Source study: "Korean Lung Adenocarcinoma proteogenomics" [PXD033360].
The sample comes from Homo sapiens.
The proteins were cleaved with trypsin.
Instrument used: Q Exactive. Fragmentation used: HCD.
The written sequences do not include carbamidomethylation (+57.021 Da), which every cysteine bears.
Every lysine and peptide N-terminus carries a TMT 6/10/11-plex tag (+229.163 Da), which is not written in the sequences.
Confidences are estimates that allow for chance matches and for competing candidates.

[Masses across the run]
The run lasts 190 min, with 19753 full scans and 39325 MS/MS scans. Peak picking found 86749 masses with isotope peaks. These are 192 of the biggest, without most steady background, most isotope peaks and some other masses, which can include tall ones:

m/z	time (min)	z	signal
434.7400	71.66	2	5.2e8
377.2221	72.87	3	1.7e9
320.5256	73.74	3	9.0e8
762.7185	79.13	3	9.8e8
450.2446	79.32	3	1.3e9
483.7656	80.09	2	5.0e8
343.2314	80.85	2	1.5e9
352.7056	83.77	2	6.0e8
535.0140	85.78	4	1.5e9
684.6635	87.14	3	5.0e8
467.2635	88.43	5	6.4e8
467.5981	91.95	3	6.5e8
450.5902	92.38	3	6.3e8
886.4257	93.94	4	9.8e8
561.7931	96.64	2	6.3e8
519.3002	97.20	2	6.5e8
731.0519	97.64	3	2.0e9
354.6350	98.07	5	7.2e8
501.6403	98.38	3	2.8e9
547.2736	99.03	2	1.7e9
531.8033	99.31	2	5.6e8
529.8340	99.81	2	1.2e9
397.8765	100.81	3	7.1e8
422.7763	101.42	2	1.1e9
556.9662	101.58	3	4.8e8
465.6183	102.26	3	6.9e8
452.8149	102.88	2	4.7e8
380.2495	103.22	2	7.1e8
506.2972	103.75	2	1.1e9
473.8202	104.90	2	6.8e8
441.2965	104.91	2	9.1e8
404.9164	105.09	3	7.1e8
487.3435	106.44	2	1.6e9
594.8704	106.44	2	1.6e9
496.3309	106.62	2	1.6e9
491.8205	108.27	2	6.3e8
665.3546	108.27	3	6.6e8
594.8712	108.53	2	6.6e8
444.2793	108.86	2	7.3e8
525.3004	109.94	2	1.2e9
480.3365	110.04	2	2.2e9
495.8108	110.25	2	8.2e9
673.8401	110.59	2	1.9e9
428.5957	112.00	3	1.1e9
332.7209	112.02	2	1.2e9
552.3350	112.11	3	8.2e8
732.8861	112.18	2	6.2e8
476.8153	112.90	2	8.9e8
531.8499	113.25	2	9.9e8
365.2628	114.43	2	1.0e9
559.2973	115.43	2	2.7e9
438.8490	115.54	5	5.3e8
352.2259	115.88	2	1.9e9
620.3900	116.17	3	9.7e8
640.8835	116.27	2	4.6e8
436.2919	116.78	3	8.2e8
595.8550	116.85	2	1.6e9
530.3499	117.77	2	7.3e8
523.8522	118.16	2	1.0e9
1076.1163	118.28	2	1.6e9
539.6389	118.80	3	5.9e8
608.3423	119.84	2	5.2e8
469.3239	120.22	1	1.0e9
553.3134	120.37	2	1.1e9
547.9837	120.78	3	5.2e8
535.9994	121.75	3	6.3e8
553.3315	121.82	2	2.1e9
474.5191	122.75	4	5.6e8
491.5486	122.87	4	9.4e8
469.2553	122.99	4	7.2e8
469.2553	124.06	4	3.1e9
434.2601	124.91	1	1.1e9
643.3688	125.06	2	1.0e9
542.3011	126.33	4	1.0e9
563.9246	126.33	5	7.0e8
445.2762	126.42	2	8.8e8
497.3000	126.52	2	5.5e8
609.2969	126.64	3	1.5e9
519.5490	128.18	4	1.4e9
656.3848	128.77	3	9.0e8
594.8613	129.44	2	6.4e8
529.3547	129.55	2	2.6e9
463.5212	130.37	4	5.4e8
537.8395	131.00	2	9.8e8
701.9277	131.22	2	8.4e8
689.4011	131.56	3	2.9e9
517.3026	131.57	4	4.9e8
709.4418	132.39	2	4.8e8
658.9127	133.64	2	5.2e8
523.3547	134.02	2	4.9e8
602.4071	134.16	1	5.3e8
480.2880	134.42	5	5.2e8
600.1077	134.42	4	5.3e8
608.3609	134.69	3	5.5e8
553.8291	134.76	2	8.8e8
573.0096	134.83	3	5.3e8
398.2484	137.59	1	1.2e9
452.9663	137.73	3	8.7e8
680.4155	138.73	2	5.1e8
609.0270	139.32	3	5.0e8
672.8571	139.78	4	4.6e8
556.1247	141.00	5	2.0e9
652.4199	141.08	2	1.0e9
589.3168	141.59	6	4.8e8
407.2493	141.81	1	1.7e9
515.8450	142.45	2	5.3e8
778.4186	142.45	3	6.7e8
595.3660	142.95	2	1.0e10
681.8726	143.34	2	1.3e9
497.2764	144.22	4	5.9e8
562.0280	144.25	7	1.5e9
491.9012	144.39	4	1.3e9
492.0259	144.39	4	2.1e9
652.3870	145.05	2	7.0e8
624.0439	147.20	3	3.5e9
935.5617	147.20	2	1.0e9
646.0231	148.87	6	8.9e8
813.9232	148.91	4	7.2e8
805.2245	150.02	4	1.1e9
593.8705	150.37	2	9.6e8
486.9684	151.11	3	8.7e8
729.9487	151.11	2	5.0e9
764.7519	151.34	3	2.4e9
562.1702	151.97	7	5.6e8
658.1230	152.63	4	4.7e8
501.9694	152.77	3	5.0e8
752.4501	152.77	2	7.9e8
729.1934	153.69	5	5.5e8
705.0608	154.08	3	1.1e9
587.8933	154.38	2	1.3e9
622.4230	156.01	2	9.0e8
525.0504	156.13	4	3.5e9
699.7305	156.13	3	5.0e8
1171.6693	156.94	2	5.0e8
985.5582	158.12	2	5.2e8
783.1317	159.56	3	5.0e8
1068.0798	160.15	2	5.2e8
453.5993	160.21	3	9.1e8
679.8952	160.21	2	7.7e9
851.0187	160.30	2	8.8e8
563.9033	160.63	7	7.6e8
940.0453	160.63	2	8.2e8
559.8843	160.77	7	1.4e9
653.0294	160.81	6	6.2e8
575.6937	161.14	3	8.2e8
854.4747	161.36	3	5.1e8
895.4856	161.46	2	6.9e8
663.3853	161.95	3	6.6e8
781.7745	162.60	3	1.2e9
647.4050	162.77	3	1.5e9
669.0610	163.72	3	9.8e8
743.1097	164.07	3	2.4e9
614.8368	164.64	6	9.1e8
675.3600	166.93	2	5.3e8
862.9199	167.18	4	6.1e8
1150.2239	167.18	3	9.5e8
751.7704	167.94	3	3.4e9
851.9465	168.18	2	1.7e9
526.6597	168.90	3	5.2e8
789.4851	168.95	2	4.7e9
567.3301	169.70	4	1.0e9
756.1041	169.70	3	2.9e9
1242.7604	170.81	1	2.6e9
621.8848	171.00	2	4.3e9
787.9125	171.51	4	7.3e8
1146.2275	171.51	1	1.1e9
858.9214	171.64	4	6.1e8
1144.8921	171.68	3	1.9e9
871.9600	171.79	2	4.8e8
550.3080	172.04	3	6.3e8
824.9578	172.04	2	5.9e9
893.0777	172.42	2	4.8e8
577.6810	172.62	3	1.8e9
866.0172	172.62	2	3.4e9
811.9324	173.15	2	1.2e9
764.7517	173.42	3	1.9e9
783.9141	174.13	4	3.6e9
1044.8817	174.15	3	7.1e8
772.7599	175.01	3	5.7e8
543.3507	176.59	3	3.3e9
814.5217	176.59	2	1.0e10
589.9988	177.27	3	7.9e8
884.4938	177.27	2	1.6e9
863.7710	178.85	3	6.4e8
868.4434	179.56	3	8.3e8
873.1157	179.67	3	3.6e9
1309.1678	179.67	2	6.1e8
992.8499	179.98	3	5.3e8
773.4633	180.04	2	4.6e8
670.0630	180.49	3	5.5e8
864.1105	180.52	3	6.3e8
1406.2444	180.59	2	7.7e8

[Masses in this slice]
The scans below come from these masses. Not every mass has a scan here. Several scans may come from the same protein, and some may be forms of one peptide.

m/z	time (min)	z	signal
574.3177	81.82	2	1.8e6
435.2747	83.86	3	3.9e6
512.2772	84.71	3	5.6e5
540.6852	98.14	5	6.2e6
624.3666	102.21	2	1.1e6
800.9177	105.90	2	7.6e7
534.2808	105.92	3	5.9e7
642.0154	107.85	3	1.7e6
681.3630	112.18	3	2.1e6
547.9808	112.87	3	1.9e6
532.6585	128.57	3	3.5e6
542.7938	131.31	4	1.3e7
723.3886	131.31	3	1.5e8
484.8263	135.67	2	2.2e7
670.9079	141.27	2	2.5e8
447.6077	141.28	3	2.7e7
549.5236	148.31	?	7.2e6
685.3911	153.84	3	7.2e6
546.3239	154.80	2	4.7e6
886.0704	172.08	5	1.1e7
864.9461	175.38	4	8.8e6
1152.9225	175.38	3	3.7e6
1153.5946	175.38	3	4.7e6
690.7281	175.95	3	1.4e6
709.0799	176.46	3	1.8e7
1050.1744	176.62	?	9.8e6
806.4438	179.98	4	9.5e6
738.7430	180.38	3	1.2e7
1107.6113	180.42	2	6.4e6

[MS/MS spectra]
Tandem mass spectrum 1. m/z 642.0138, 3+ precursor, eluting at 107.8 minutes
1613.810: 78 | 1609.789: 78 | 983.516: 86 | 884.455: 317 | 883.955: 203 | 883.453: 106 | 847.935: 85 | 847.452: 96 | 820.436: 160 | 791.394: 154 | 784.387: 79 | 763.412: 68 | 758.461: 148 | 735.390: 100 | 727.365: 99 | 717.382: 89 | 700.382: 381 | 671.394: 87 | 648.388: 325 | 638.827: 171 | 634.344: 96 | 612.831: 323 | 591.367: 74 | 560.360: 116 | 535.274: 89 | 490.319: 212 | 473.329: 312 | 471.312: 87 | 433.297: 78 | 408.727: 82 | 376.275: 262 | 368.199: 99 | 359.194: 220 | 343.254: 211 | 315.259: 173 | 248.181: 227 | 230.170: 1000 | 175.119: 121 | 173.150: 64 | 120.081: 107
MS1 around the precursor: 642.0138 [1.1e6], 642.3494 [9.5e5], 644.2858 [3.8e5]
Labelled peaks: 376.28 (y1 +K) | 433.30 (y2 +G) | 490.32 (y3 +G) | 591.37 (y4 +T) | 648.39 (y5 +G) | 763.41 (y6 +D) | 820.44 (y7 +G) | 612.83 (y10(2+) +FTR) | 727.37 (y13(2+) +GGD) | 791.39 (y14(2+) +Q) | 343.25 (b1 +I) | 471.31 (b2 +Q) | 700.38 (b5 +GGD) | 847.45 (b6 +F) | 638.83 (b10(2+)) | 315.26 (a1) | 120.08 (immonium F) | 230.17 (tag ion)
Best hit: IQGGDFTRGDGTGGK [0.99]
From: Peptidyl-prolyl cis-trans isomerase B (PPIB, P23284)

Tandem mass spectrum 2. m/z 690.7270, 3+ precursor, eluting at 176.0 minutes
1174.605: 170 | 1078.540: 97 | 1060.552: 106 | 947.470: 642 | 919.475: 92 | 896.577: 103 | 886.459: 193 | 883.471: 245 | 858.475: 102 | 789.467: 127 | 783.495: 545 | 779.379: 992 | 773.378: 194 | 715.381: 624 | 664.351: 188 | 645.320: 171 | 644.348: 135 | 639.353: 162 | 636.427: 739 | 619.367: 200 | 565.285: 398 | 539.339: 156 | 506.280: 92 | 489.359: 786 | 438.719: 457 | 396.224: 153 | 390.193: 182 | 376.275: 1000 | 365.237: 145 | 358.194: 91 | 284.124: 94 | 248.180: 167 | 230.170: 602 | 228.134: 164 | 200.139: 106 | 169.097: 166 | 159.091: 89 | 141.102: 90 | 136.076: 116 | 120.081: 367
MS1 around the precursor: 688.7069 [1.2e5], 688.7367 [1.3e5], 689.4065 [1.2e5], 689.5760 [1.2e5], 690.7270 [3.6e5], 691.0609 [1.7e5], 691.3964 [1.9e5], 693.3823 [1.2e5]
Labelled peaks: 376.28 (y1 +K) | 489.36 (y2 +L) | 636.43 (y3 +F) | 783.50 (y4 +F) | 896.58 (y5 +L) | 565.29 (b3 +STM[+15.9949]) | 664.35 (b4 +V) | 779.38 (b5 +D) | 947.47 (b7 +PA) | 1060.55 (b8 +I) | 1174.61 (b9 +N) | 715.38 (b5-CH4SO) | 883.47 (b7-CH4SO) | 919.48 (a7) | 141.10 (internal PA-CO) | 169.10 (internal PA) | 200.14 (internal IN-CO) | 228.13 (internal IN) | 284.12 (internal DPA) | 396.22 (internal PAIN) | 120.08 (immonium F) | 230.17 (tag ion)
Best hit: STM[+15.9949]VDPAINLFFLK [0.99]
From: Pre-mRNA-splicing regulator WTAP (WTAP, Q15007)

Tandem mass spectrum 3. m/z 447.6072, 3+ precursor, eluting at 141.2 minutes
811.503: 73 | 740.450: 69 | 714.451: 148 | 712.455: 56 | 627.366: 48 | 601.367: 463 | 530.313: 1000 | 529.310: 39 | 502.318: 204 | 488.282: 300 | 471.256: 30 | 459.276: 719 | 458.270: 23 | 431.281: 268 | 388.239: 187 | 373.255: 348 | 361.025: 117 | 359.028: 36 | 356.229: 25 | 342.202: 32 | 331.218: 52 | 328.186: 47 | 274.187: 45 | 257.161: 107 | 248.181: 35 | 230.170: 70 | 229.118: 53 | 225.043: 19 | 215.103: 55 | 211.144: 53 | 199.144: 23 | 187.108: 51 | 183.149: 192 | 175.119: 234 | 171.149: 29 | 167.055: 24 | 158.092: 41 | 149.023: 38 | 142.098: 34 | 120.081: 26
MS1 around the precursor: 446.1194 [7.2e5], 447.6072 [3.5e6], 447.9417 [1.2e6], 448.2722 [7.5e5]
Labelled peaks: 175.12 (y1 +R) | 274.19 (y2 +V) | 373.26 (y3 +V) | 488.28 (y4 +D) | 601.37 (y5 +I) | 714.45 (y6 +I) | 811.50 (y7 +P) | 331.22 (b1 +T) | 388.24 (b2 +G) | 459.28 (b3 +A) | 530.31 (b4 +A) | 627.37 (b5 +P) | 740.45 (b6 +I) | 158.09 (y1-NH3) | 257.16 (y2-NH3) | 356.23 (y3-NH3) | 471.26 (y4-NH3) | 431.28 (a3) | 502.32 (a4) | 712.46 (a6) | 171.15 (internal VV-CO) | 183.15 (internal PI-CO) | 187.11 (internal DV-CO) | 199.14 (internal VV) | 211.14 (internal PI) | 215.10 (internal DV) | 229.12 (internal ID) | 328.19 (internal IDV) | 342.20 (internal IID) | 230.17 (tag ion)
Best hit: TGAAPIIDVVR [0.99]
From: Large ribosomal subunit protein uL15 (RPL27A, P46776)

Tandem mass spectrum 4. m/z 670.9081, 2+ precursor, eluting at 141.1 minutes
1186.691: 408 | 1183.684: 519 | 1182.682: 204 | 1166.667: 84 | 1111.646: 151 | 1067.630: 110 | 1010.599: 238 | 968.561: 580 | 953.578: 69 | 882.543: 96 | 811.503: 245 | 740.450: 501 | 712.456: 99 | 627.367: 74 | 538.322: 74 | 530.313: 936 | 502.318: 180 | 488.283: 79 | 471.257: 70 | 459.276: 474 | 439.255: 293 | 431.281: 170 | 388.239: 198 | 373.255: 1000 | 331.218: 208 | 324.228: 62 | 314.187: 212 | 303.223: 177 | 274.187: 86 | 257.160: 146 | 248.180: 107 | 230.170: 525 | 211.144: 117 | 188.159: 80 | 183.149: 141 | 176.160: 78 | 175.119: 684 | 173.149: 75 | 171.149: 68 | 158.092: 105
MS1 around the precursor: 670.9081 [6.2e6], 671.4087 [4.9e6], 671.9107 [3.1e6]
The same neutral mass as scan 3, at another charge and at about the same time. Shared peaks include scan 3's b4, b5, b6, y1, y2, y3, y4 and y7.
Labelled peaks: 175.12 (y1 +R) | 274.19 (y2 +V) | 373.26 (y3 +V) | 488.28 (y4 +D) | 811.50 (y7 +PII) | 882.54 (y8 +A) | 953.58 (y9 +A) | 1010.60 (y10 +G) | 331.22 (b1 +T) | 388.24 (b2 +G) | 459.28 (b3 +A) | 530.31 (b4 +A) | 627.37 (b5 +P) | 740.45 (b6 +I) | 968.56 (b8 +ID) | 1067.63 (b9 +V) | 158.09 (y1-NH3) | 257.16 (y2-NH3) | 471.26 (y4-NH3) | 303.22 (a1) | 431.28 (a3) | 502.32 (a4) | 712.46 (a6) | 183.15 (internal PI-CO) | 211.14 (internal PI) | 324.23 (internal PII) | 439.26 (internal PIID) | 538.32 (internal PIIDV) | 230.17 (tag ion)
Best hit: TGAAPIIDVVR [0.99]
From: Large ribosomal subunit protein uL15 (RPL27A, P46776)

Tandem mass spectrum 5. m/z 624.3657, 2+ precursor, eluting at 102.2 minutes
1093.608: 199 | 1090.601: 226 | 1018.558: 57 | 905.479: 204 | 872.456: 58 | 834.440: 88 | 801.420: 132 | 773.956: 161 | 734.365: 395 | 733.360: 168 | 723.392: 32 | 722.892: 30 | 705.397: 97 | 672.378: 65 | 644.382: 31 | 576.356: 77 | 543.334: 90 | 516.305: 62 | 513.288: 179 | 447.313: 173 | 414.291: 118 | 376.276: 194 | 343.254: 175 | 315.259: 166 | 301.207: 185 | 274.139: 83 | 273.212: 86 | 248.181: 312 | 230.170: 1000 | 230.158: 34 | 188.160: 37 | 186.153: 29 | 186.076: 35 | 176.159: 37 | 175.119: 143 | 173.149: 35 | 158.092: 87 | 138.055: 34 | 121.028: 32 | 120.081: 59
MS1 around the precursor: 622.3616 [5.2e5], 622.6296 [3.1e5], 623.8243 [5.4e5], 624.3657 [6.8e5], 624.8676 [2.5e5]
Labelled peaks: 376.28 (y1 +K) | 447.31 (y2 +A) | 576.36 (y3 +E) | 705.40 (y4 +E) | 834.44 (y5 +E) | 905.48 (y6 +A) | 343.25 (b1 +I) | 414.29 (b2 +A) | 543.33 (b3 +E) | 672.38 (b4 +E) | 801.42 (b5 +E) | 872.46 (b6 +A) | 315.26 (a1) | 644.38 (a4) | 230.17 (tag ion)
Best hit: IAEEEAK [0.99]
From: Ribosomal RNA-processing protein 7 homolog A (RRP7A, Q9Y3A4) (or a close relative)

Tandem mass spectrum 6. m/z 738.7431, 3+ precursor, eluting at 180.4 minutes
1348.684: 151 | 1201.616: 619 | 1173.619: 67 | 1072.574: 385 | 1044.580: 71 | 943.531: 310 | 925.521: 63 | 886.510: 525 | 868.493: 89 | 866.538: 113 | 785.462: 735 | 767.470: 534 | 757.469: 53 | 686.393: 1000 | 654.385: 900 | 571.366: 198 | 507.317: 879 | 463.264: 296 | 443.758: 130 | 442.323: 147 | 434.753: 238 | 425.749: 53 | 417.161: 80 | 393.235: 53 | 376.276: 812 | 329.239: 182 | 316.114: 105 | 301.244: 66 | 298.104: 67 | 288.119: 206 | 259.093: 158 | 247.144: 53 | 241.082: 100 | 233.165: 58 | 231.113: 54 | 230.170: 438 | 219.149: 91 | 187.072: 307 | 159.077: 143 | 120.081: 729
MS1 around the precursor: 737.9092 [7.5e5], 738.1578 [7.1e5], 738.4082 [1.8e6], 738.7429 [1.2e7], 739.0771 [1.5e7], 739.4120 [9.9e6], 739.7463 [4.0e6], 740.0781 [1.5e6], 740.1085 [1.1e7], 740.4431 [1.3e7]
Labelled peaks: 376.28 (y1 +K) | 507.32 (y2 +M) | 654.39 (y3 +F) | 767.47 (y4 +L) | 866.54 (y5 +V) | 329.24 (b1 +V) | 442.32 (b2 +L) | 571.37 (b3 +E) | 686.39 (b4 +D) | 785.46 (b5 +V) | 886.51 (b6 +T) | 943.53 (b7 +G) | 1072.57 (b8 +E) | 1201.62 (b9 +E) | 1348.68 (b10 +F) | 868.49 (b6-H2O) | 925.52 (b7-H2O) | 301.24 (a1) | 757.47 (a5) | 1044.58 (a8) | 1173.62 (a9) | 159.08 (internal TG) | 187.07 (internal GE) | 219.15 (internal FV-CO) | 241.08 (internal EE-H2O) | 247.14 (internal FV) | 259.09 (internal EE) | 288.12 (internal TGE) | 298.10 (internal GEE-H2O) | 316.11 (internal GEE) | 417.16 (internal TGEE) | 120.08 (immonium F) | 230.17 (tag ion)
Best hit: VLEDVTGEEFVLFMK [0.99]
From: Apoptosis inhibitor 5 (API5, Q9BZZ5)

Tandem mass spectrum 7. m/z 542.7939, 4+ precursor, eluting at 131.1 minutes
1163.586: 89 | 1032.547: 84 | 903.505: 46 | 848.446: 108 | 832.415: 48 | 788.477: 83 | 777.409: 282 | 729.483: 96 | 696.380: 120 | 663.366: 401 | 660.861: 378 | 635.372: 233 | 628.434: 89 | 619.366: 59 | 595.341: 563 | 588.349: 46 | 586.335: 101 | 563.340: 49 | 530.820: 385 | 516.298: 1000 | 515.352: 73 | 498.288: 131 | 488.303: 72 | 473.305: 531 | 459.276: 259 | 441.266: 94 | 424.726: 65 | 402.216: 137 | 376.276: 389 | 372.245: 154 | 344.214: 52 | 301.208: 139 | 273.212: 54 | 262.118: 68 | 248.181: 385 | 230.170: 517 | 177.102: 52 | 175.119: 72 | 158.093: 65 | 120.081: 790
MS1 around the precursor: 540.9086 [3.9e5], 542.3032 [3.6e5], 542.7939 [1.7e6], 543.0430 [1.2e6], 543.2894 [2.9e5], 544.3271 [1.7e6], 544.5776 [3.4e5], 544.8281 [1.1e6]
Labelled peaks: 376.28 (y1 +K) | 473.31 (y6(2+)) | 530.82 (y7(2+) +D) | 595.34 (y8(2+) +E) | 660.86 (y9(2+) +M) | 696.38 (y10(2+) +A) | 301.21 (b1 +A) | 372.25 (b2 +A) | 459.28 (b3 +S) | 516.30 (b4 +G) | 663.37 (b5 +F) | 777.41 (b6 +N) | 848.45 (b7 +A) | 515.35 (y2-NH3) | 628.43 (y3-NH3) | 729.48 (y4-NH3) | 586.34 (y8-H2O(2+)) | 441.27 (b3-H2O) | 498.29 (b4-H2O) | 273.21 (a1) | 488.30 (a4) | 635.37 (a5) | 262.12 (internal FN) | 120.08 (immonium F) | 230.17 (tag ion)
Best hit: AASGFNAMEDAQTLRK [0.99]
From: Annexin A4 (ANXA4, P09525)

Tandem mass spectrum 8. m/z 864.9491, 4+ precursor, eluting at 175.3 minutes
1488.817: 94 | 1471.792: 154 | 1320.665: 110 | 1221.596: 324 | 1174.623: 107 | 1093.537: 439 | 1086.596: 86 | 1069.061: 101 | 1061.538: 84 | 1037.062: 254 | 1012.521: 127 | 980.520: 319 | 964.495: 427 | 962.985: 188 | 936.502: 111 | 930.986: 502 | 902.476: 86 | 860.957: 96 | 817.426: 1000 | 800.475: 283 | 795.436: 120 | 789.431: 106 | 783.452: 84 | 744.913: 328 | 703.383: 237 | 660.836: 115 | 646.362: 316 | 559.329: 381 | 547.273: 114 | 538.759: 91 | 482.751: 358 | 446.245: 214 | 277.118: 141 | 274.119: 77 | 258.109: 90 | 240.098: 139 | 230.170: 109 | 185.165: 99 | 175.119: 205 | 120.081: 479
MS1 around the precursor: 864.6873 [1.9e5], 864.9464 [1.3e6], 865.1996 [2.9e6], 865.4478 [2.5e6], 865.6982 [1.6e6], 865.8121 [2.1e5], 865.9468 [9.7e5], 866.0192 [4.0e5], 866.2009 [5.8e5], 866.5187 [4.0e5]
Labelled peaks: 175.12 (y1 +R) | 800.48 (y6) | 1488.82 (y12) | 744.91 (y12(2+)) | 795.44 (y13(2+) +T) | 860.96 (y14(2+) +M) | 962.99 (y16(2+) +GM[+15.9949]) | 1012.52 (y17(2+) +V) | 1069.06 (y18(2+) +I) | 446.25 (b2 +SE) | 559.33 (b3 +L) | 646.36 (b4 +S) | 703.38 (b5 +G) | 817.43 (b6 +N) | 964.50 (b7 +F) | 1093.54 (b8 +E) | 1221.60 (b9 +Q) | 1320.67 (b10 +V) | 783.45 (y6-NH3) | 1061.54 (y8-NH3) | 1174.62 (y9-NH3) | 1471.79 (y12-NH3) | 930.99 (y16-CH4SO(2+)) | 980.52 (y17-CH4SO(2+)) | 1037.06 (y18-CH4SO(2+)) | 789.43 (a6) | 936.50 (a7) | 240.10 (internal EQ-H2O) | 258.11 (internal EQ) | 277.12 (internal FE) | 120.08 (immonium F) | 230.17 (tag ion)
Best hit: SELSGNFEQVIVGM[+15.9949]MTPTVLYDVQELRR [0.90]; or SELSGNFEQVIVGMM[+15.9949]TPTVLYDVQELRR [0.10]
The fragments leave the site open.
From: Annexin A4 (ANXA4, P09525)

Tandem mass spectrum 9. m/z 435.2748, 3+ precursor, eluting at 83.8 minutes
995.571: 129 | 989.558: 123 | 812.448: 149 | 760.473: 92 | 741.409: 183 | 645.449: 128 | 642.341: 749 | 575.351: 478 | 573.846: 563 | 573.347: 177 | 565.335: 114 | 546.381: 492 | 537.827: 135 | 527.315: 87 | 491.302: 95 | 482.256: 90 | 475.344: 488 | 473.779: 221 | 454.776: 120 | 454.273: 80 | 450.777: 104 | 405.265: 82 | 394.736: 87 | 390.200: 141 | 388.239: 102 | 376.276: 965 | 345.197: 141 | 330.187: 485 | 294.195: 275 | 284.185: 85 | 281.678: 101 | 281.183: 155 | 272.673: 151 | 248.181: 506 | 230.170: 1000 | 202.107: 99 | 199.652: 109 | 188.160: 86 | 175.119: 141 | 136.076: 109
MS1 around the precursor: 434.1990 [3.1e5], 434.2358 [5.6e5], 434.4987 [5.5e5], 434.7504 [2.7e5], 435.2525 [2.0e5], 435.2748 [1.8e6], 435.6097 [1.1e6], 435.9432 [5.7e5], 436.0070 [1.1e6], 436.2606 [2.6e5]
Labelled peaks: 376.28 (y1 +K) | 475.34 (y2 +V) | 546.38 (y3 +A) | 645.45 (y4 +V) | 760.47 (y5 +D) | 388.24 (b2 +TG) | 272.67 (b3(2+) +R) | 330.19 (b4(2+) +D) | 527.32 (b3-NH3) | 642.34 (b4-NH3) | 741.41 (b5-NH3) | 812.45 (b6-NH3) | 230.17 (tag ion)
Best hit: TGRDVAVK [0.99]
From: Serine/threonine-protein kinase D2 (PRKD2, Q9BZL6)

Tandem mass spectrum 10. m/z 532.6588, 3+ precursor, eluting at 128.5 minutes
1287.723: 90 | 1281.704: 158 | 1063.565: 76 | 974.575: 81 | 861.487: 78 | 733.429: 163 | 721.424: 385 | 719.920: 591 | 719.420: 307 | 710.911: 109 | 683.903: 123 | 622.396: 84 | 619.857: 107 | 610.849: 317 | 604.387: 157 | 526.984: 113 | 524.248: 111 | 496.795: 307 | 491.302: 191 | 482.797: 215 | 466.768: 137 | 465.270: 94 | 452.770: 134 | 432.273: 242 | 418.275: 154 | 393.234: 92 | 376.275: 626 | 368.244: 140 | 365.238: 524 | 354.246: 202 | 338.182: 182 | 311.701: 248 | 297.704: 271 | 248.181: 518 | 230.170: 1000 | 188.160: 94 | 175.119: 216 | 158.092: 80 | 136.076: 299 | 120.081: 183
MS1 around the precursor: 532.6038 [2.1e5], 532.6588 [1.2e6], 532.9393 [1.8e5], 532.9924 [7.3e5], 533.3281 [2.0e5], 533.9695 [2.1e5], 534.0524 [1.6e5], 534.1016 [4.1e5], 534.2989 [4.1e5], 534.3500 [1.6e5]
Labelled peaks: 376.28 (y1 +K) | 604.39 (y3 +VE) | 733.43 (y4 +E) | 432.27 (b3(2+) +EFK) | 496.80 (b4(2+) +E) | 610.85 (b6(2+) +VE) | 974.58 (b4-H2O) | 526.98 (precursor-NH3(3+)) | 120.08 (immonium F) | 230.17 (tag ion)
Best hit: EFKEVEK [0.80]
From: Protein FAM228B (FAM228B, P0C875), if the peptide is right

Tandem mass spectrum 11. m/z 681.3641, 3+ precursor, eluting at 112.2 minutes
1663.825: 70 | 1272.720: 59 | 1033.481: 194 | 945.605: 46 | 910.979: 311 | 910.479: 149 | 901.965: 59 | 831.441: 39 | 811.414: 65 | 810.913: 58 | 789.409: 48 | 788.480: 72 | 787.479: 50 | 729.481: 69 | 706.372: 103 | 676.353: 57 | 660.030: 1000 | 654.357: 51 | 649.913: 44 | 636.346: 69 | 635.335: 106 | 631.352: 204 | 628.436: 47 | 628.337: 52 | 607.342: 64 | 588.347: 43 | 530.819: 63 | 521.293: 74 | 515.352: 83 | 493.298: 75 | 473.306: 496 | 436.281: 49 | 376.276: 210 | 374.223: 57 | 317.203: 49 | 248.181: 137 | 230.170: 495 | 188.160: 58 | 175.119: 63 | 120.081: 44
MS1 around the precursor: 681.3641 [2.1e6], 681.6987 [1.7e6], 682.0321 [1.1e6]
Compared with scan 7, this peptide measures about 126.08 Da lighter. The peaks in common include scan 7's y1, y6(2+) and y7(2+).
Labelled peaks: 376.28 (y1 +K) | 945.61 (y6) | 473.31 (y6(2+)) | 530.82 (y7(2+) +D) | 317.20 (b1 +S) | 374.22 (b2 +G) | 521.29 (b3 +F) | 635.34 (b4 +N) | 706.37 (b5 +A) | 515.35 (y2-NH3) | 628.44 (y3-NH3) | 729.48 (y4-NH3) | 789.41 (b6-CH4SO) | 1033.48 (b8-CH4SO) | 493.30 (a3) | 607.34 (a4) | 660.03 (precursor-CH4SO(3+)) | 120.08 (immonium F) | 230.17 (tag ion)
Best hit: SGFNAM[+15.9949]EDAQTLRK [0.99]
From: Annexin A4 (ANXA4, P09525)

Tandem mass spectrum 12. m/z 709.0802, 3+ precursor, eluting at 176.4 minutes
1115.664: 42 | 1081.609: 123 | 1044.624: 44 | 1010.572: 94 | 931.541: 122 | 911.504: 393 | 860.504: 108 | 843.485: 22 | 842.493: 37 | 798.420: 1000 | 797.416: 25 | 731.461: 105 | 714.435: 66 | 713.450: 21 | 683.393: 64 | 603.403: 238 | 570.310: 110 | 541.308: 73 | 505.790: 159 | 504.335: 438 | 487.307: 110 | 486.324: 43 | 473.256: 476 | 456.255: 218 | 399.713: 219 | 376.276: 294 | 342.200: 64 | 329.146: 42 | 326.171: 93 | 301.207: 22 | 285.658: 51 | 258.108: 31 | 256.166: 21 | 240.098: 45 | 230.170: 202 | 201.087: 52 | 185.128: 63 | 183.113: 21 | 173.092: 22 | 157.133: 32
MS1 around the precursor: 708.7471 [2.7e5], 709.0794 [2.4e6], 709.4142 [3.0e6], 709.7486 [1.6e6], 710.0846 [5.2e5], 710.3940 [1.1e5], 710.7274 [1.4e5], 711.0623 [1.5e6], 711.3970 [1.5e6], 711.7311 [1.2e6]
Labelled peaks: 376.28 (y1 +K) | 504.34 (y2 +Q) | 603.40 (y3 +V) | 731.46 (y4 +Q) | 860.50 (y5 +E) | 931.54 (y6 +A) | 1044.62 (y7 +L) | 1115.66 (y8 +A) | 301.21 (b1 +A) | 473.26 (b3 +GD) | 570.31 (b4 +P) | 683.39 (b5 +L) | 798.42 (b6 +D) | 911.50 (b7 +L) | 1010.57 (b8 +V) | 1081.61 (b9 +A) | 486.32 (y2-H2O) | 487.31 (y2-NH3) | 713.45 (y4-H2O) | 714.44 (y4-NH3) | 842.49 (y5-H2O) | 843.49 (y5-NH3) | 157.13 (internal AL-CO) | 173.09 (internal AE-CO) | 185.13 (internal AL) | 201.09 (internal AE) | 240.10 (internal EQ-H2O) | 256.17 (internal ALA) | 258.11 (internal EQ) | 326.17 (internal DPL) | 329.15 (internal AEQ) | 342.20 (internal LDL) | 230.17 (tag ion)
Best hit: AGDPLDLVALAEQVQK [0.99]
From: Uncharacterized protein C1orf50 (C1orf50, Q9BV19)

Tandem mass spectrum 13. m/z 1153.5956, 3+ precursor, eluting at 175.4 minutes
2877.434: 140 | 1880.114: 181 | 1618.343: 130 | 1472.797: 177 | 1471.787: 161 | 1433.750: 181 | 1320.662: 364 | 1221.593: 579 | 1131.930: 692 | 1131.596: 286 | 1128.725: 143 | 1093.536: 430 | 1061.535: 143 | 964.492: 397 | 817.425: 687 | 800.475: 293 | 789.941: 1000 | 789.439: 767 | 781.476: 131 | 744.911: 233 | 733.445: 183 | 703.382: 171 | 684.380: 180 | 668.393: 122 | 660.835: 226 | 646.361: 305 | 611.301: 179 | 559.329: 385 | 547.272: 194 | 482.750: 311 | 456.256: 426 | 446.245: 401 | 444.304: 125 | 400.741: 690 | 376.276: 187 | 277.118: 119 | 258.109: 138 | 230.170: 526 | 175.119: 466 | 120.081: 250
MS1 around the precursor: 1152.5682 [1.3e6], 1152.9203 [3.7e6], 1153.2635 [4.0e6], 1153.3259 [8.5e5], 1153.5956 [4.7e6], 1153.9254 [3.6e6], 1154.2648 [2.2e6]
Labelled peaks: 175.12 (y1 +R) | 444.30 (y3 +LR) | 800.48 (y6 +VQE) | 400.74 (y6(2+)) | 744.91 (y12(2+)) | 446.25 (b2 +SE) | 559.33 (b3 +L) | 646.36 (b4 +S) | 703.38 (b5 +G) | 817.43 (b6 +N) | 964.49 (b7 +F) | 1093.54 (b8 +E) | 1221.59 (b9 +Q) | 1320.66 (b10 +V) | 1433.75 (b11 +I) | 684.38 (y5-NH3) | 1061.54 (y8-NH3) | 1471.79 (y12-NH3) | 1131.60 (precursor-CH4SO(3+)) | 258.11 (internal EQ) | 277.12 (internal FE) | 120.08 (immonium F) | 230.17 (tag ion) | 1131.93 (precursor-CH4SO(3+) isotope) | 1472.80 (y12-NH3 isotope)
Best hit: SELSGNFEQVIVGM[+15.9949]MTPTVLYDVQELRR picked at isotope +2 [0.60]; or SELSGNFEQVIVGMM[+15.9949]TPTVLYDVQELRR picked at isotope +2 [0.40]
The fragments leave the site open.
From: Annexin A4 (ANXA4, P09525)

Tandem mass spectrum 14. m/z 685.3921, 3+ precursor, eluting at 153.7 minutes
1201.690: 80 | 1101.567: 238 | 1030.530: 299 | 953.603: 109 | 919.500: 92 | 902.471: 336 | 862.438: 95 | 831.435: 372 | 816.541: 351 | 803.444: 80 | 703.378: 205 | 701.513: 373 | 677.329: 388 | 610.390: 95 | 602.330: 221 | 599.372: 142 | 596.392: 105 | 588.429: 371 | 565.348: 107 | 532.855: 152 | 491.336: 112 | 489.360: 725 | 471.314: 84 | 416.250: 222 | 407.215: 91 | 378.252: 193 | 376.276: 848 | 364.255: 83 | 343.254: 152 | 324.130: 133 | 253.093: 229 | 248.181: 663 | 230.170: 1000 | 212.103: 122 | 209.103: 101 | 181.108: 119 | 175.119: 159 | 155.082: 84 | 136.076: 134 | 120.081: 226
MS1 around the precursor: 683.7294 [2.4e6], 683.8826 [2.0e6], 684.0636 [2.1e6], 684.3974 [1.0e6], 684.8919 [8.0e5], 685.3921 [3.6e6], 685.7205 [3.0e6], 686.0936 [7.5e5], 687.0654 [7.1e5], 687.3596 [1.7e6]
Labelled peaks: 376.28 (y1 +K) | 489.36 (y2 +I) | 588.43 (y3 +V) | 701.51 (y4 +L) | 816.54 (y5 +D) | 953.60 (y6 +H) | 416.25 (b1 +W) | 602.33 (b2 +W) | 703.38 (b3 +T) | 831.44 (b4 +Q) | 902.47 (b5 +A) | 1030.53 (b6 +Q) | 1101.57 (b7 +A) | 677.33 (b9(2+) +HD) | 803.44 (a4) | 181.11 (internal AH-CO) | 209.10 (internal AH) | 253.09 (internal HD) | 324.13 (internal AHD) | 230.17 (tag ion)
Best hit: WWTQAQAHDLVIK [0.99]
From: Apolipoprotein L1 (APOL1, O14791)

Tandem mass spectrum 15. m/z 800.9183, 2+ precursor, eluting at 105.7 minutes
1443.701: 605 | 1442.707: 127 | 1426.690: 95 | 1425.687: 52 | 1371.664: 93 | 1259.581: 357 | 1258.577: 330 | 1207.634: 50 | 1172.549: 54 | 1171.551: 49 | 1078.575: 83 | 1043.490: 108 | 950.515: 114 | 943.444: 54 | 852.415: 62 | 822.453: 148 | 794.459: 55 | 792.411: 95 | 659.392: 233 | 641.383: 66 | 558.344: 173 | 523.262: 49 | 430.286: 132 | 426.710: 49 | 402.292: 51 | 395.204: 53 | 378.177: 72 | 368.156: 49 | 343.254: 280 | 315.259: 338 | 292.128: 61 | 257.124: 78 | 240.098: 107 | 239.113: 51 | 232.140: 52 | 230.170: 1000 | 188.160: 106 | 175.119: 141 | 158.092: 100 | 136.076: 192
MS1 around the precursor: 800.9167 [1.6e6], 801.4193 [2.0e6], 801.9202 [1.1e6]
Labelled peaks: 175.12 (y1 +R) | 232.14 (y2 +G) | 395.20 (y3 +Y) | 523.26 (y4 +Q) | 1043.49 (y8) | 1171.55 (y9 +Q) | 1258.58 (y10 +S) | 343.25 (b1 +I) | 430.29 (b2 +S) | 558.34 (b3 +Q) | 659.39 (b4 +T) | 822.45 (b5 +Y) | 950.52 (b6 +Q) | 1078.58 (b7 +Q) | 158.09 (y1-NH3) | 378.18 (y3-NH3) | 641.38 (b4-H2O) | 315.26 (a1) | 402.29 (a2) | 794.46 (a5) | 792.41 (precursor-NH3(2+)) | 257.12 (internal QQ) | 292.13 (internal YQ) | 136.08 (immonium Y) | 230.17 (tag ion) | 1172.55 (y9 isotope) | 1259.58 (y10 isotope)
Best hit: ISQTYQQQYGR [0.99]
From: Annexin A4 (ANXA4, P09525)

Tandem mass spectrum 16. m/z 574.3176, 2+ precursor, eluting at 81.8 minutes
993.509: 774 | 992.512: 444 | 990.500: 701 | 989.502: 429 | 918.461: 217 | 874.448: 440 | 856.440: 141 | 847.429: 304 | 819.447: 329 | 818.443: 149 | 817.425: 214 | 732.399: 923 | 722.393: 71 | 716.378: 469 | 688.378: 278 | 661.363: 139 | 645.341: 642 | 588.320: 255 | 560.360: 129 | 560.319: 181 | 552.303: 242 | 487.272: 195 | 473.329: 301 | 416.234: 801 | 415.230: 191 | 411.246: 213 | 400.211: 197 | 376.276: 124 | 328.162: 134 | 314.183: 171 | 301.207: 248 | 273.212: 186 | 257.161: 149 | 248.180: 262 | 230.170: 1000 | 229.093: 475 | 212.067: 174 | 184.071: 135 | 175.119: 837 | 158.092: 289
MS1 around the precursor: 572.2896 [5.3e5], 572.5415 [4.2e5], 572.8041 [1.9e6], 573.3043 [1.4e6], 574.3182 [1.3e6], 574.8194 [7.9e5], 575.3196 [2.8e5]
Labelled peaks: 175.12 (y1 +R) | 560.32 (y6) | 661.36 (y7 +T) | 732.40 (y8 +A) | 847.43 (y9 +D) | 301.21 (b1 +A) | 416.23 (b2 +D) | 487.27 (b3 +A) | 588.32 (b4 +T) | 645.34 (b5 +G) | 716.38 (b6 +A) | 817.43 (b7 +T) | 874.45 (b8 +G) | 158.09 (y1-NH3) | 257.16 (y2-NH3) | 314.18 (y3-NH3) | 415.23 (y4-NH3) | 856.44 (b8-H2O) | 273.21 (a1) | 688.38 (a6) | 230.17 (tag ion)
Best hit: ADATGATGVR [0.99]
From: Kinesin-like protein KIF16B (KIF16B, Q96L93)

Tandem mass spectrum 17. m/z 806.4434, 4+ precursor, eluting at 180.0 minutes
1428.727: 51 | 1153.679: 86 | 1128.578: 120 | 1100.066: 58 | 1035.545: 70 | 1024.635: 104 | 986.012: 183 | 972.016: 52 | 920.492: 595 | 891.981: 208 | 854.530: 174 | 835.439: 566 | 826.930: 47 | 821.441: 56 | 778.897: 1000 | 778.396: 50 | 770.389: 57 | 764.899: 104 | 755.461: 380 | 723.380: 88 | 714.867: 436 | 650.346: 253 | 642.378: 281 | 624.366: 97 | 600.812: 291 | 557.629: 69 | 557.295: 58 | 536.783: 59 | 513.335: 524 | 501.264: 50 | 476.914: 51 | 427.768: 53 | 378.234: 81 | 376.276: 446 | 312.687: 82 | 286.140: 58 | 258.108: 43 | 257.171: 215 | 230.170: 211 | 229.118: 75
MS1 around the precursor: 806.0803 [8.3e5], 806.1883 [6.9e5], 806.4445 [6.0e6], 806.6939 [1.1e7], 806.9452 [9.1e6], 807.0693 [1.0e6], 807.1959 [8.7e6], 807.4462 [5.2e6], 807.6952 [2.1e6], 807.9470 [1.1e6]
Labelled peaks: 376.28 (y1 +K) | 513.34 (y2 +H) | 257.17 (y2(2+)) | 642.38 (y3 +E) | 755.46 (y4 +L) | 378.23 (y4(2+)) | 854.53 (y5 +V) | 427.77 (y5(2+)) | 1024.64 (y7 +GL) | 1153.68 (y8 +E) | 501.26 (b7(2+)) | 536.78 (b8(2+) +A) | 600.81 (b9(2+) +Q) | 650.35 (b10(2+) +V) | 1428.73 (b11 +E) | 714.87 (b11(2+)) | 778.90 (b12(2+) +Q) | 835.44 (b13(2+) +L) | 891.98 (b14(2+) +L) | 920.49 (b15(2+) +G) | 986.01 (b16(2+) +M) | 1035.55 (b17(2+) +V) | 1100.07 (b18(2+) +E) | 1128.58 (b19(2+) +G) | 624.37 (y3-H2O) | 312.69 (y3-H2O(2+)) | 770.39 (b12-NH3(2+)) | 826.93 (b13-NH3(2+)) | 229.12 (internal VE) | 258.11 (internal EQ) | 286.14 (internal VEG) | 230.17 (tag ion)
Best hit: ATGREQEAQVEQLLGMVEGLVLEHK [0.99]
From: GTPase IMAP family member 1 (GIMAP1, Q8WWP7)

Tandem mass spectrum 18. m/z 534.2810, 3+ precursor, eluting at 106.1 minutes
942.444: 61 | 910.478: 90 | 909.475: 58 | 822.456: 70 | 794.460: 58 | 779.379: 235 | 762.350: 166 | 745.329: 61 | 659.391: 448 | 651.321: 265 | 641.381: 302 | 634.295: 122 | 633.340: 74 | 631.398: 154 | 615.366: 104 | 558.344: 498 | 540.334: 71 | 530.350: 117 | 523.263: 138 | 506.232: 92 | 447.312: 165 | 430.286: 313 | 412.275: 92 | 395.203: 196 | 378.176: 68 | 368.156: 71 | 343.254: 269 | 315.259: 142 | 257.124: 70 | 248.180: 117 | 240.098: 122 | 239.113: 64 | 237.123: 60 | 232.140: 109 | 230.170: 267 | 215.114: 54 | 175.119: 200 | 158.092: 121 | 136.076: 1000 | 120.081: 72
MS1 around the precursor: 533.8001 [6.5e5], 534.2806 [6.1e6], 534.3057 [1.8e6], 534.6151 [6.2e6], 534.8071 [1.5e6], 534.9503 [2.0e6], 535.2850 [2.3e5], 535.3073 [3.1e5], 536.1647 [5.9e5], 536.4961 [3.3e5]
Same neutral mass as scan 15, in a different charge state and at about the same time. The peaks in common include that scan's b2, b3, b4, b5, y1, y2, y3 and y4.
Labelled peaks: 175.12 (y1 +R) | 232.14 (y2 +G) | 395.20 (y3 +Y) | 523.26 (y4 +Q) | 651.32 (y5 +Q) | 779.38 (y6 +Q) | 942.44 (y7 +Y) | 343.25 (b1 +I) | 430.29 (b2 +S) | 558.34 (b3 +Q) | 659.39 (b4 +T) | 822.46 (b5 +Y) | 158.09 (y1-NH3) | 215.11 (y2-NH3) | 378.18 (y3-NH3) | 506.23 (y4-NH3) | 634.30 (y5-NH3) | 762.35 (y6-NH3) | 412.28 (b2-H2O) | 540.33 (b3-H2O) | 641.38 (b4-H2O) | 315.26 (a1) | 530.35 (a3) | 631.40 (a4) | 794.46 (a5) | 257.12 (internal QQ) | 136.08 (immonium Y) | 230.17 (tag ion)
Best hit: ISQTYQQQYGR [0.99]
From: Annexin A4 (ANXA4, P09525)

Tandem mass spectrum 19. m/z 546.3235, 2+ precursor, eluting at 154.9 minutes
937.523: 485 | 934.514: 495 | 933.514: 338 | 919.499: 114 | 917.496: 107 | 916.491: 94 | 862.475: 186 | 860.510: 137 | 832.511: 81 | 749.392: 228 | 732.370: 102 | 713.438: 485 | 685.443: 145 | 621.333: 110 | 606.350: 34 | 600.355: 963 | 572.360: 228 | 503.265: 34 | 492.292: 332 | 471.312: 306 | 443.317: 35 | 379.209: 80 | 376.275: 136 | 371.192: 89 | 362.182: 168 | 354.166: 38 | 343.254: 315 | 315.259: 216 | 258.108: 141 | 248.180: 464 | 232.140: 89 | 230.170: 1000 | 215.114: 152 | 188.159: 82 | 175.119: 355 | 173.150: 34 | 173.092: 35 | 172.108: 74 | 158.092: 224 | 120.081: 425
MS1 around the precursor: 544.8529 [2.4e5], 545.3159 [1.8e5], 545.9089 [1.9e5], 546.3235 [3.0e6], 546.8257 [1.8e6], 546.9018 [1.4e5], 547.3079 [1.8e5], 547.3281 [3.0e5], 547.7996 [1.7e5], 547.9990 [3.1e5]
Labelled peaks: 175.12 (y1 +R) | 232.14 (y2 +G) | 379.21 (y3 +F) | 492.29 (y4 +L) | 621.33 (y5 +E) | 749.39 (y6 +Q) | 343.25 (b1 +L) | 471.31 (b2 +Q) | 600.36 (b3 +E) | 713.44 (b4 +L) | 860.51 (b5 +F) | 158.09 (y1-NH3) | 215.11 (y2-NH3) | 362.18 (y3-NH3) | 732.37 (y6-NH3) | 315.26 (a1) | 443.32 (a2) | 572.36 (a3) | 685.44 (a4) | 832.51 (a5) | 258.11 (internal QE) | 371.19 (internal QEL) | 120.08 (immonium F) | 230.17 (tag ion)
Best hit: LQELFGR [0.99]
From: Tetratricopeptide repeat protein 27 (TTC27, Q6P3X3)

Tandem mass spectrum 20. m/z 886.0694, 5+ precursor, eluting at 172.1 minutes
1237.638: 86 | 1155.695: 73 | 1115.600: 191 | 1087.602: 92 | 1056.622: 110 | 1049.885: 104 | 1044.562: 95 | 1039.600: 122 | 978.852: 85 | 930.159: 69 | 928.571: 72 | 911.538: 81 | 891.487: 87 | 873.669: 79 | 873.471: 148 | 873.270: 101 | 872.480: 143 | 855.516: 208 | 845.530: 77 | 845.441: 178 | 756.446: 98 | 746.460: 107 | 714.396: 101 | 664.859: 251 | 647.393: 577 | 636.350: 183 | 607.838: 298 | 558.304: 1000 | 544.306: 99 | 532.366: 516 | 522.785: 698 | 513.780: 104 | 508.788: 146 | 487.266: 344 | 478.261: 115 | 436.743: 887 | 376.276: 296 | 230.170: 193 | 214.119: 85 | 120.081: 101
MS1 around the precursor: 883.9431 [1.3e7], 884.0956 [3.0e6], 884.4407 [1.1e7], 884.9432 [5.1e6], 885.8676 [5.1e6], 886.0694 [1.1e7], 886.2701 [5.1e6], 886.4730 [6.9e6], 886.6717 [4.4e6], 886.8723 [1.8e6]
Labelled peaks: 376.28 (y1 +K) | 532.37 (y3 +GV) | 647.39 (y4 +D) | 746.46 (y5 +V) | 845.53 (y6 +V) | 872.48 (b7) | 436.74 (b7(2+)) | 487.27 (b8(2+) +T) | 1044.56 (b9 +A) | 522.79 (b9(2+)) | 1115.60 (b10 +A) | 558.30 (b10(2+)) | 607.84 (b11(2+) +V) | 636.35 (b12(2+) +G) | 664.86 (b13(2+) +G) | 714.40 (b14(2+) +V) | 845.44 (b16(2+) +FD) | 928.57 (y7-CH4SO) | 1056.62 (y8-CH4SO) | 1155.70 (y9-CH4SO) | 478.26 (b8-H2O(2+)) | 513.78 (b9-H2O(2+)) | 1087.60 (a10) | 214.12 (internal GGV) | 120.08 (immonium F) | 230.17 (tag ion)
Best hit: RGTGGVDTAAVGGVFDVSNADRLGFSEVELVQM[+15.9949]VVDGVK picked at isotope +1 [0.85]
From: Creatine kinase B-type (CKB, P12277)

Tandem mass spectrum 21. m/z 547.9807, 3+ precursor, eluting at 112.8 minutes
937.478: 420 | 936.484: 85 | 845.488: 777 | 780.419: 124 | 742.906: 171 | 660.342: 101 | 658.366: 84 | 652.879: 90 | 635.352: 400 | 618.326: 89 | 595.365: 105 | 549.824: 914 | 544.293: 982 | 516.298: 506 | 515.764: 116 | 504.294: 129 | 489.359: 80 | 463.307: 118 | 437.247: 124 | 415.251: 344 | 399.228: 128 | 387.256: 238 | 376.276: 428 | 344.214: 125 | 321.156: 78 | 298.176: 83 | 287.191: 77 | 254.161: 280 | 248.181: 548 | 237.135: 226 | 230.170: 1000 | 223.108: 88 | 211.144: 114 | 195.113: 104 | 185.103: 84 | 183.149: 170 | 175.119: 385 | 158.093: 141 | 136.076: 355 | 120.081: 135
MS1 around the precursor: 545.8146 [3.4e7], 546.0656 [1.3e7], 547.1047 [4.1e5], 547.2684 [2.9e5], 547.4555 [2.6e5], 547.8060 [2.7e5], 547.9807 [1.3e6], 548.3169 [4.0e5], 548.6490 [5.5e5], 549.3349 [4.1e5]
Labelled peaks: 175.12 (y1 +R) | 635.35 (y5) | 845.49 (y7 +PL) | 549.82 (y9(2+) +PR) | 287.19 (b1 +G) | 344.21 (b2 +G) | 415.25 (b3 +A) | 544.29 (b4 +E) | 399.23 (b6(2+) +PR) | 504.29 (b8(2+) +PL) | 652.88 (b11(2+) +PLS) | 158.09 (y1-NH3) | 321.16 (y2-NH3) | 618.33 (y5-NH3) | 780.42 (b6-NH3) | 387.26 (a3) | 516.30 (a4) | 183.15 (internal PL-CO) | 211.14 (internal PL) | 254.16 (internal PR) | 298.18 (internal PLS) | 136.08 (immonium Y) | 230.17 (tag ion)
Best hit: GGAEPRPLPLSYR [0.99]
From: sn-1-specific diacylglycerol lipase ABHD11 (ABHD11, Q8NFV4)

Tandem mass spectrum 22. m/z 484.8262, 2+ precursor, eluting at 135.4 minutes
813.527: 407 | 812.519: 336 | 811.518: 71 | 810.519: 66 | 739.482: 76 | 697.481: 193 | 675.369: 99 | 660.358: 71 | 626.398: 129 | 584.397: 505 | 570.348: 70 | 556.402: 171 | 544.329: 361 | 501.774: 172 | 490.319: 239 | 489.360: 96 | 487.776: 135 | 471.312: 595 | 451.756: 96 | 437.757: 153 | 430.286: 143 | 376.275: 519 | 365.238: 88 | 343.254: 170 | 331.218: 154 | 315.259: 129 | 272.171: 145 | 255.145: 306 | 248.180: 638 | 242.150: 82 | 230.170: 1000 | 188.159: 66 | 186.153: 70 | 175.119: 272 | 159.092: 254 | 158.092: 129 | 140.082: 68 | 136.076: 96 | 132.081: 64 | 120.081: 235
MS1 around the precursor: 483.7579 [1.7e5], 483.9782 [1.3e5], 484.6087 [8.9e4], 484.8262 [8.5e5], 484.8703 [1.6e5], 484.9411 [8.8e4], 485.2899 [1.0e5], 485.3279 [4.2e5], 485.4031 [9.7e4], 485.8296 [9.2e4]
Labelled peaks: 175.12 (y1 +R) | 272.17 (y2 +P) | 626.40 (y6) | 343.25 (b1 +L) | 471.31 (b3 +GA) | 584.40 (b4 +L) | 697.48 (b5 +L) | 158.09 (y1-NH3) | 255.15 (y2-NH3) | 315.26 (a1) | 556.40 (a4) | 242.15 (internal GAL) | 230.17 (tag ion)
Best hit: LGALLPR [0.95]
From: Solute carrier family 45 member 3 (SLC45A3, Q96JT2) (or a close relative)

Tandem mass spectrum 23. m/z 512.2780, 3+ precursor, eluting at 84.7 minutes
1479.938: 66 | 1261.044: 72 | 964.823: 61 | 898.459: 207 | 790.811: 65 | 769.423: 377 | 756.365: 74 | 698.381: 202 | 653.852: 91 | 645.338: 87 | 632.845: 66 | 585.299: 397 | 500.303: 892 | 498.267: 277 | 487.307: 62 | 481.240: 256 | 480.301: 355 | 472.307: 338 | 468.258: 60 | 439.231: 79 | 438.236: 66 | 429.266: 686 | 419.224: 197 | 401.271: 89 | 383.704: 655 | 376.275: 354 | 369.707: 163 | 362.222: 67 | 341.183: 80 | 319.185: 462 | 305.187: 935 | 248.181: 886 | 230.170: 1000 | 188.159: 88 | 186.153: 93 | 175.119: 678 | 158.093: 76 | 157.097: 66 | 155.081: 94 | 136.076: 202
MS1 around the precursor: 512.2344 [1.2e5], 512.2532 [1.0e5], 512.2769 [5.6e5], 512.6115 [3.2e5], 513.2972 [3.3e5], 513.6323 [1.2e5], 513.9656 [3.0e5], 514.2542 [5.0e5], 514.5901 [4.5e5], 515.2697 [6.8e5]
Labelled peaks: 175.12 (y1 +R) | 498.27 (y4 +PPE) | 585.30 (y5 +S) | 698.38 (y6 +L) | 769.42 (y7 +A) | 898.46 (y8 +E) | 429.27 (b2 +AQ) | 500.30 (b3 +A) | 319.19 (b4(2+) +H) | 383.70 (b5(2+) +E) | 419.22 (b6(2+) +A) | 158.09 (y1-NH3) | 481.24 (y4-NH3) | 341.18 (y6-NH3(2+)) | 401.27 (a2) | 472.31 (a3) | 230.17 (tag ion)
Best hit: AQAHEALSPPER [0.99]
From: TRPM8 channel-associated factor 2 (TCAF2, A6NFQ2)

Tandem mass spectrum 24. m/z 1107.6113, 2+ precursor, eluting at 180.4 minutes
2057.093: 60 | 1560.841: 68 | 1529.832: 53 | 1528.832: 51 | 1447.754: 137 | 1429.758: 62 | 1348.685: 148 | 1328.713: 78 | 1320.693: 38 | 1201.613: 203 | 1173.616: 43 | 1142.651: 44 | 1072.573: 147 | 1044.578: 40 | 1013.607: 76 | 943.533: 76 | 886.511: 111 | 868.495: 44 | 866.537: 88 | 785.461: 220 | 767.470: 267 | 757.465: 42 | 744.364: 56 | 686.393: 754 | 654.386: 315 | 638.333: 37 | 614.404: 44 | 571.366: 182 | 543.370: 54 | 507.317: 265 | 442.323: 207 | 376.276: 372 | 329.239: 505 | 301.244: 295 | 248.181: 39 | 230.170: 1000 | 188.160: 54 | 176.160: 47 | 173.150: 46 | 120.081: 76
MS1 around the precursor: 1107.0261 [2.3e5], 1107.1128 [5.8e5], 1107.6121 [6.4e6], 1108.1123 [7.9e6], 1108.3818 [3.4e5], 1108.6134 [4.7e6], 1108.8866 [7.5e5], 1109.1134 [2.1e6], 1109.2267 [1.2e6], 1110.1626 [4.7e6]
Same neutral mass as scan 6, in a different charge state and at about the same time. Shared peaks include that scan's b8, b9, b10, y1, y2, y3, y4 and y5.
Labelled peaks: 376.28 (y1 +K) | 507.32 (y2 +M) | 654.39 (y3 +F) | 767.47 (y4 +L) | 866.54 (y5 +V) | 1013.61 (y6 +F) | 1142.65 (y7 +E) | 1328.71 (y9 +GE) | 1429.76 (y10 +T) | 1528.83 (y11 +V) | 329.24 (b1 +V) | 442.32 (b2 +L) | 571.37 (b3 +E) | 686.39 (b4 +D) | 785.46 (b5 +V) | 886.51 (b6 +T) | 943.53 (b7 +G) | 1072.57 (b8 +E) | 1201.61 (b9 +E) | 1348.69 (b10 +F) | 1447.75 (b11 +V) | 1560.84 (b12 +L) | 868.50 (b6-H2O) | 301.24 (a1) | 543.37 (a3) | 757.47 (a5) | 1044.58 (a8) | 1173.62 (a9) | 1320.69 (a10) | 120.08 (immonium F) | 230.17 (tag ion) | 1529.83 (y11 isotope)
Best hit: VLEDVTGEEFVLFMK [0.99]
From: Apoptosis inhibitor 5 (API5, Q9BZZ5)

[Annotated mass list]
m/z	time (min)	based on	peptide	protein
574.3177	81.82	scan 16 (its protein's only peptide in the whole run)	ADATGATGVR	KIF16B (rests on one peptide)
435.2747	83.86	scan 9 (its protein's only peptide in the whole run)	TGRDVAVK	PRKD2 (rests on one peptide)
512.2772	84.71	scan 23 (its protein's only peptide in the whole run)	AQAHEALSPPER	TCAF2 (rests on one peptide)
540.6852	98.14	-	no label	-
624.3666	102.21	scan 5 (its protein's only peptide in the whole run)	IAEEEAK	RRP7A (or a close relative) (rests on one peptide)
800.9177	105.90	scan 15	ISQTYQQQYGR	ANXA4
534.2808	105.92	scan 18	ISQTYQQQYGR	ANXA4
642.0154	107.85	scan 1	IQGGDFTRGDGTGGK	PPIB
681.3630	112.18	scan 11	SGFNAM[+15.9949]EDAQTLRK	ANXA4
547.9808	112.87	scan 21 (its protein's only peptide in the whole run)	GGAEPRPLPLSYR	ABHD11 (rests on one peptide)
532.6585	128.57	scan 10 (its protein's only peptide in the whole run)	EFKEVEK (uncertain)	FAM228B, if the peptide is right (rests on one peptide)
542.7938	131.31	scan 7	AASGFNAMEDAQTLRK	ANXA4
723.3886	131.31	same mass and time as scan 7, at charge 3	AASGFNAMEDAQTLRK	ANXA4
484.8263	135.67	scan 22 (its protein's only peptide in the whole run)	LGALLPR	SLC45A3 (or a close relative) (rests on one peptide)
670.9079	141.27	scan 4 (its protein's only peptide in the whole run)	TGAAPIIDVVR	RPL27A (rests on one peptide)
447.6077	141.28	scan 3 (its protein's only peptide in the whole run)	TGAAPIIDVVR	RPL27A (rests on one peptide)
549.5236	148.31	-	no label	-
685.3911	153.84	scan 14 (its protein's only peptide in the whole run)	WWTQAQAHDLVIK	APOL1 (rests on one peptide)
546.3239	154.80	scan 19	LQELFGR	TTC27
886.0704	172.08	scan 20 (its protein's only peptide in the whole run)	RGTGGVDTAAVGGVFDVSNADRLGFSEVELVQM[+15.9949]VVDGVK picked at isotope +1	CKB (rests on one peptide)
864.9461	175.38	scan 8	SELSGNFEQVIVGM[+15.9949]MTPTVLYDVQELRR (site uncertain)	ANXA4
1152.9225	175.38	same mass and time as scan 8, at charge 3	SELSGNFEQVIVGM[+15.9949]MTPTVLYDVQELRR (site uncertain)	ANXA4
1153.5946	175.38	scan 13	SELSGNFEQVIVGM[+15.9949]MTPTVLYDVQELRR picked at isotope +2 (site uncertain)	ANXA4
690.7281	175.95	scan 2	STM[+15.9949]VDPAINLFFLK	WTAP
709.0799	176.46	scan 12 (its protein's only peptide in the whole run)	AGDPLDLVALAEQVQK	C1orf50 (rests on one peptide)
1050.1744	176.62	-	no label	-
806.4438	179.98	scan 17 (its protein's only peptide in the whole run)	ATGREQEAQVEQLLGMVEGLVLEHK	GIMAP1 (rests on one peptide)
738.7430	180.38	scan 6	VLEDVTGEEFVLFMK	API5
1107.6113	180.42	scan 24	VLEDVTGEEFVLFMK	API5

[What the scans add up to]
- Scans 7, 8, 11, 13, 15 and 18: 4 peptides of Annexin A4 (ANXA4, P09525). These scans cover residues 10-25, 70-97 and 124-134 of its 319 residues.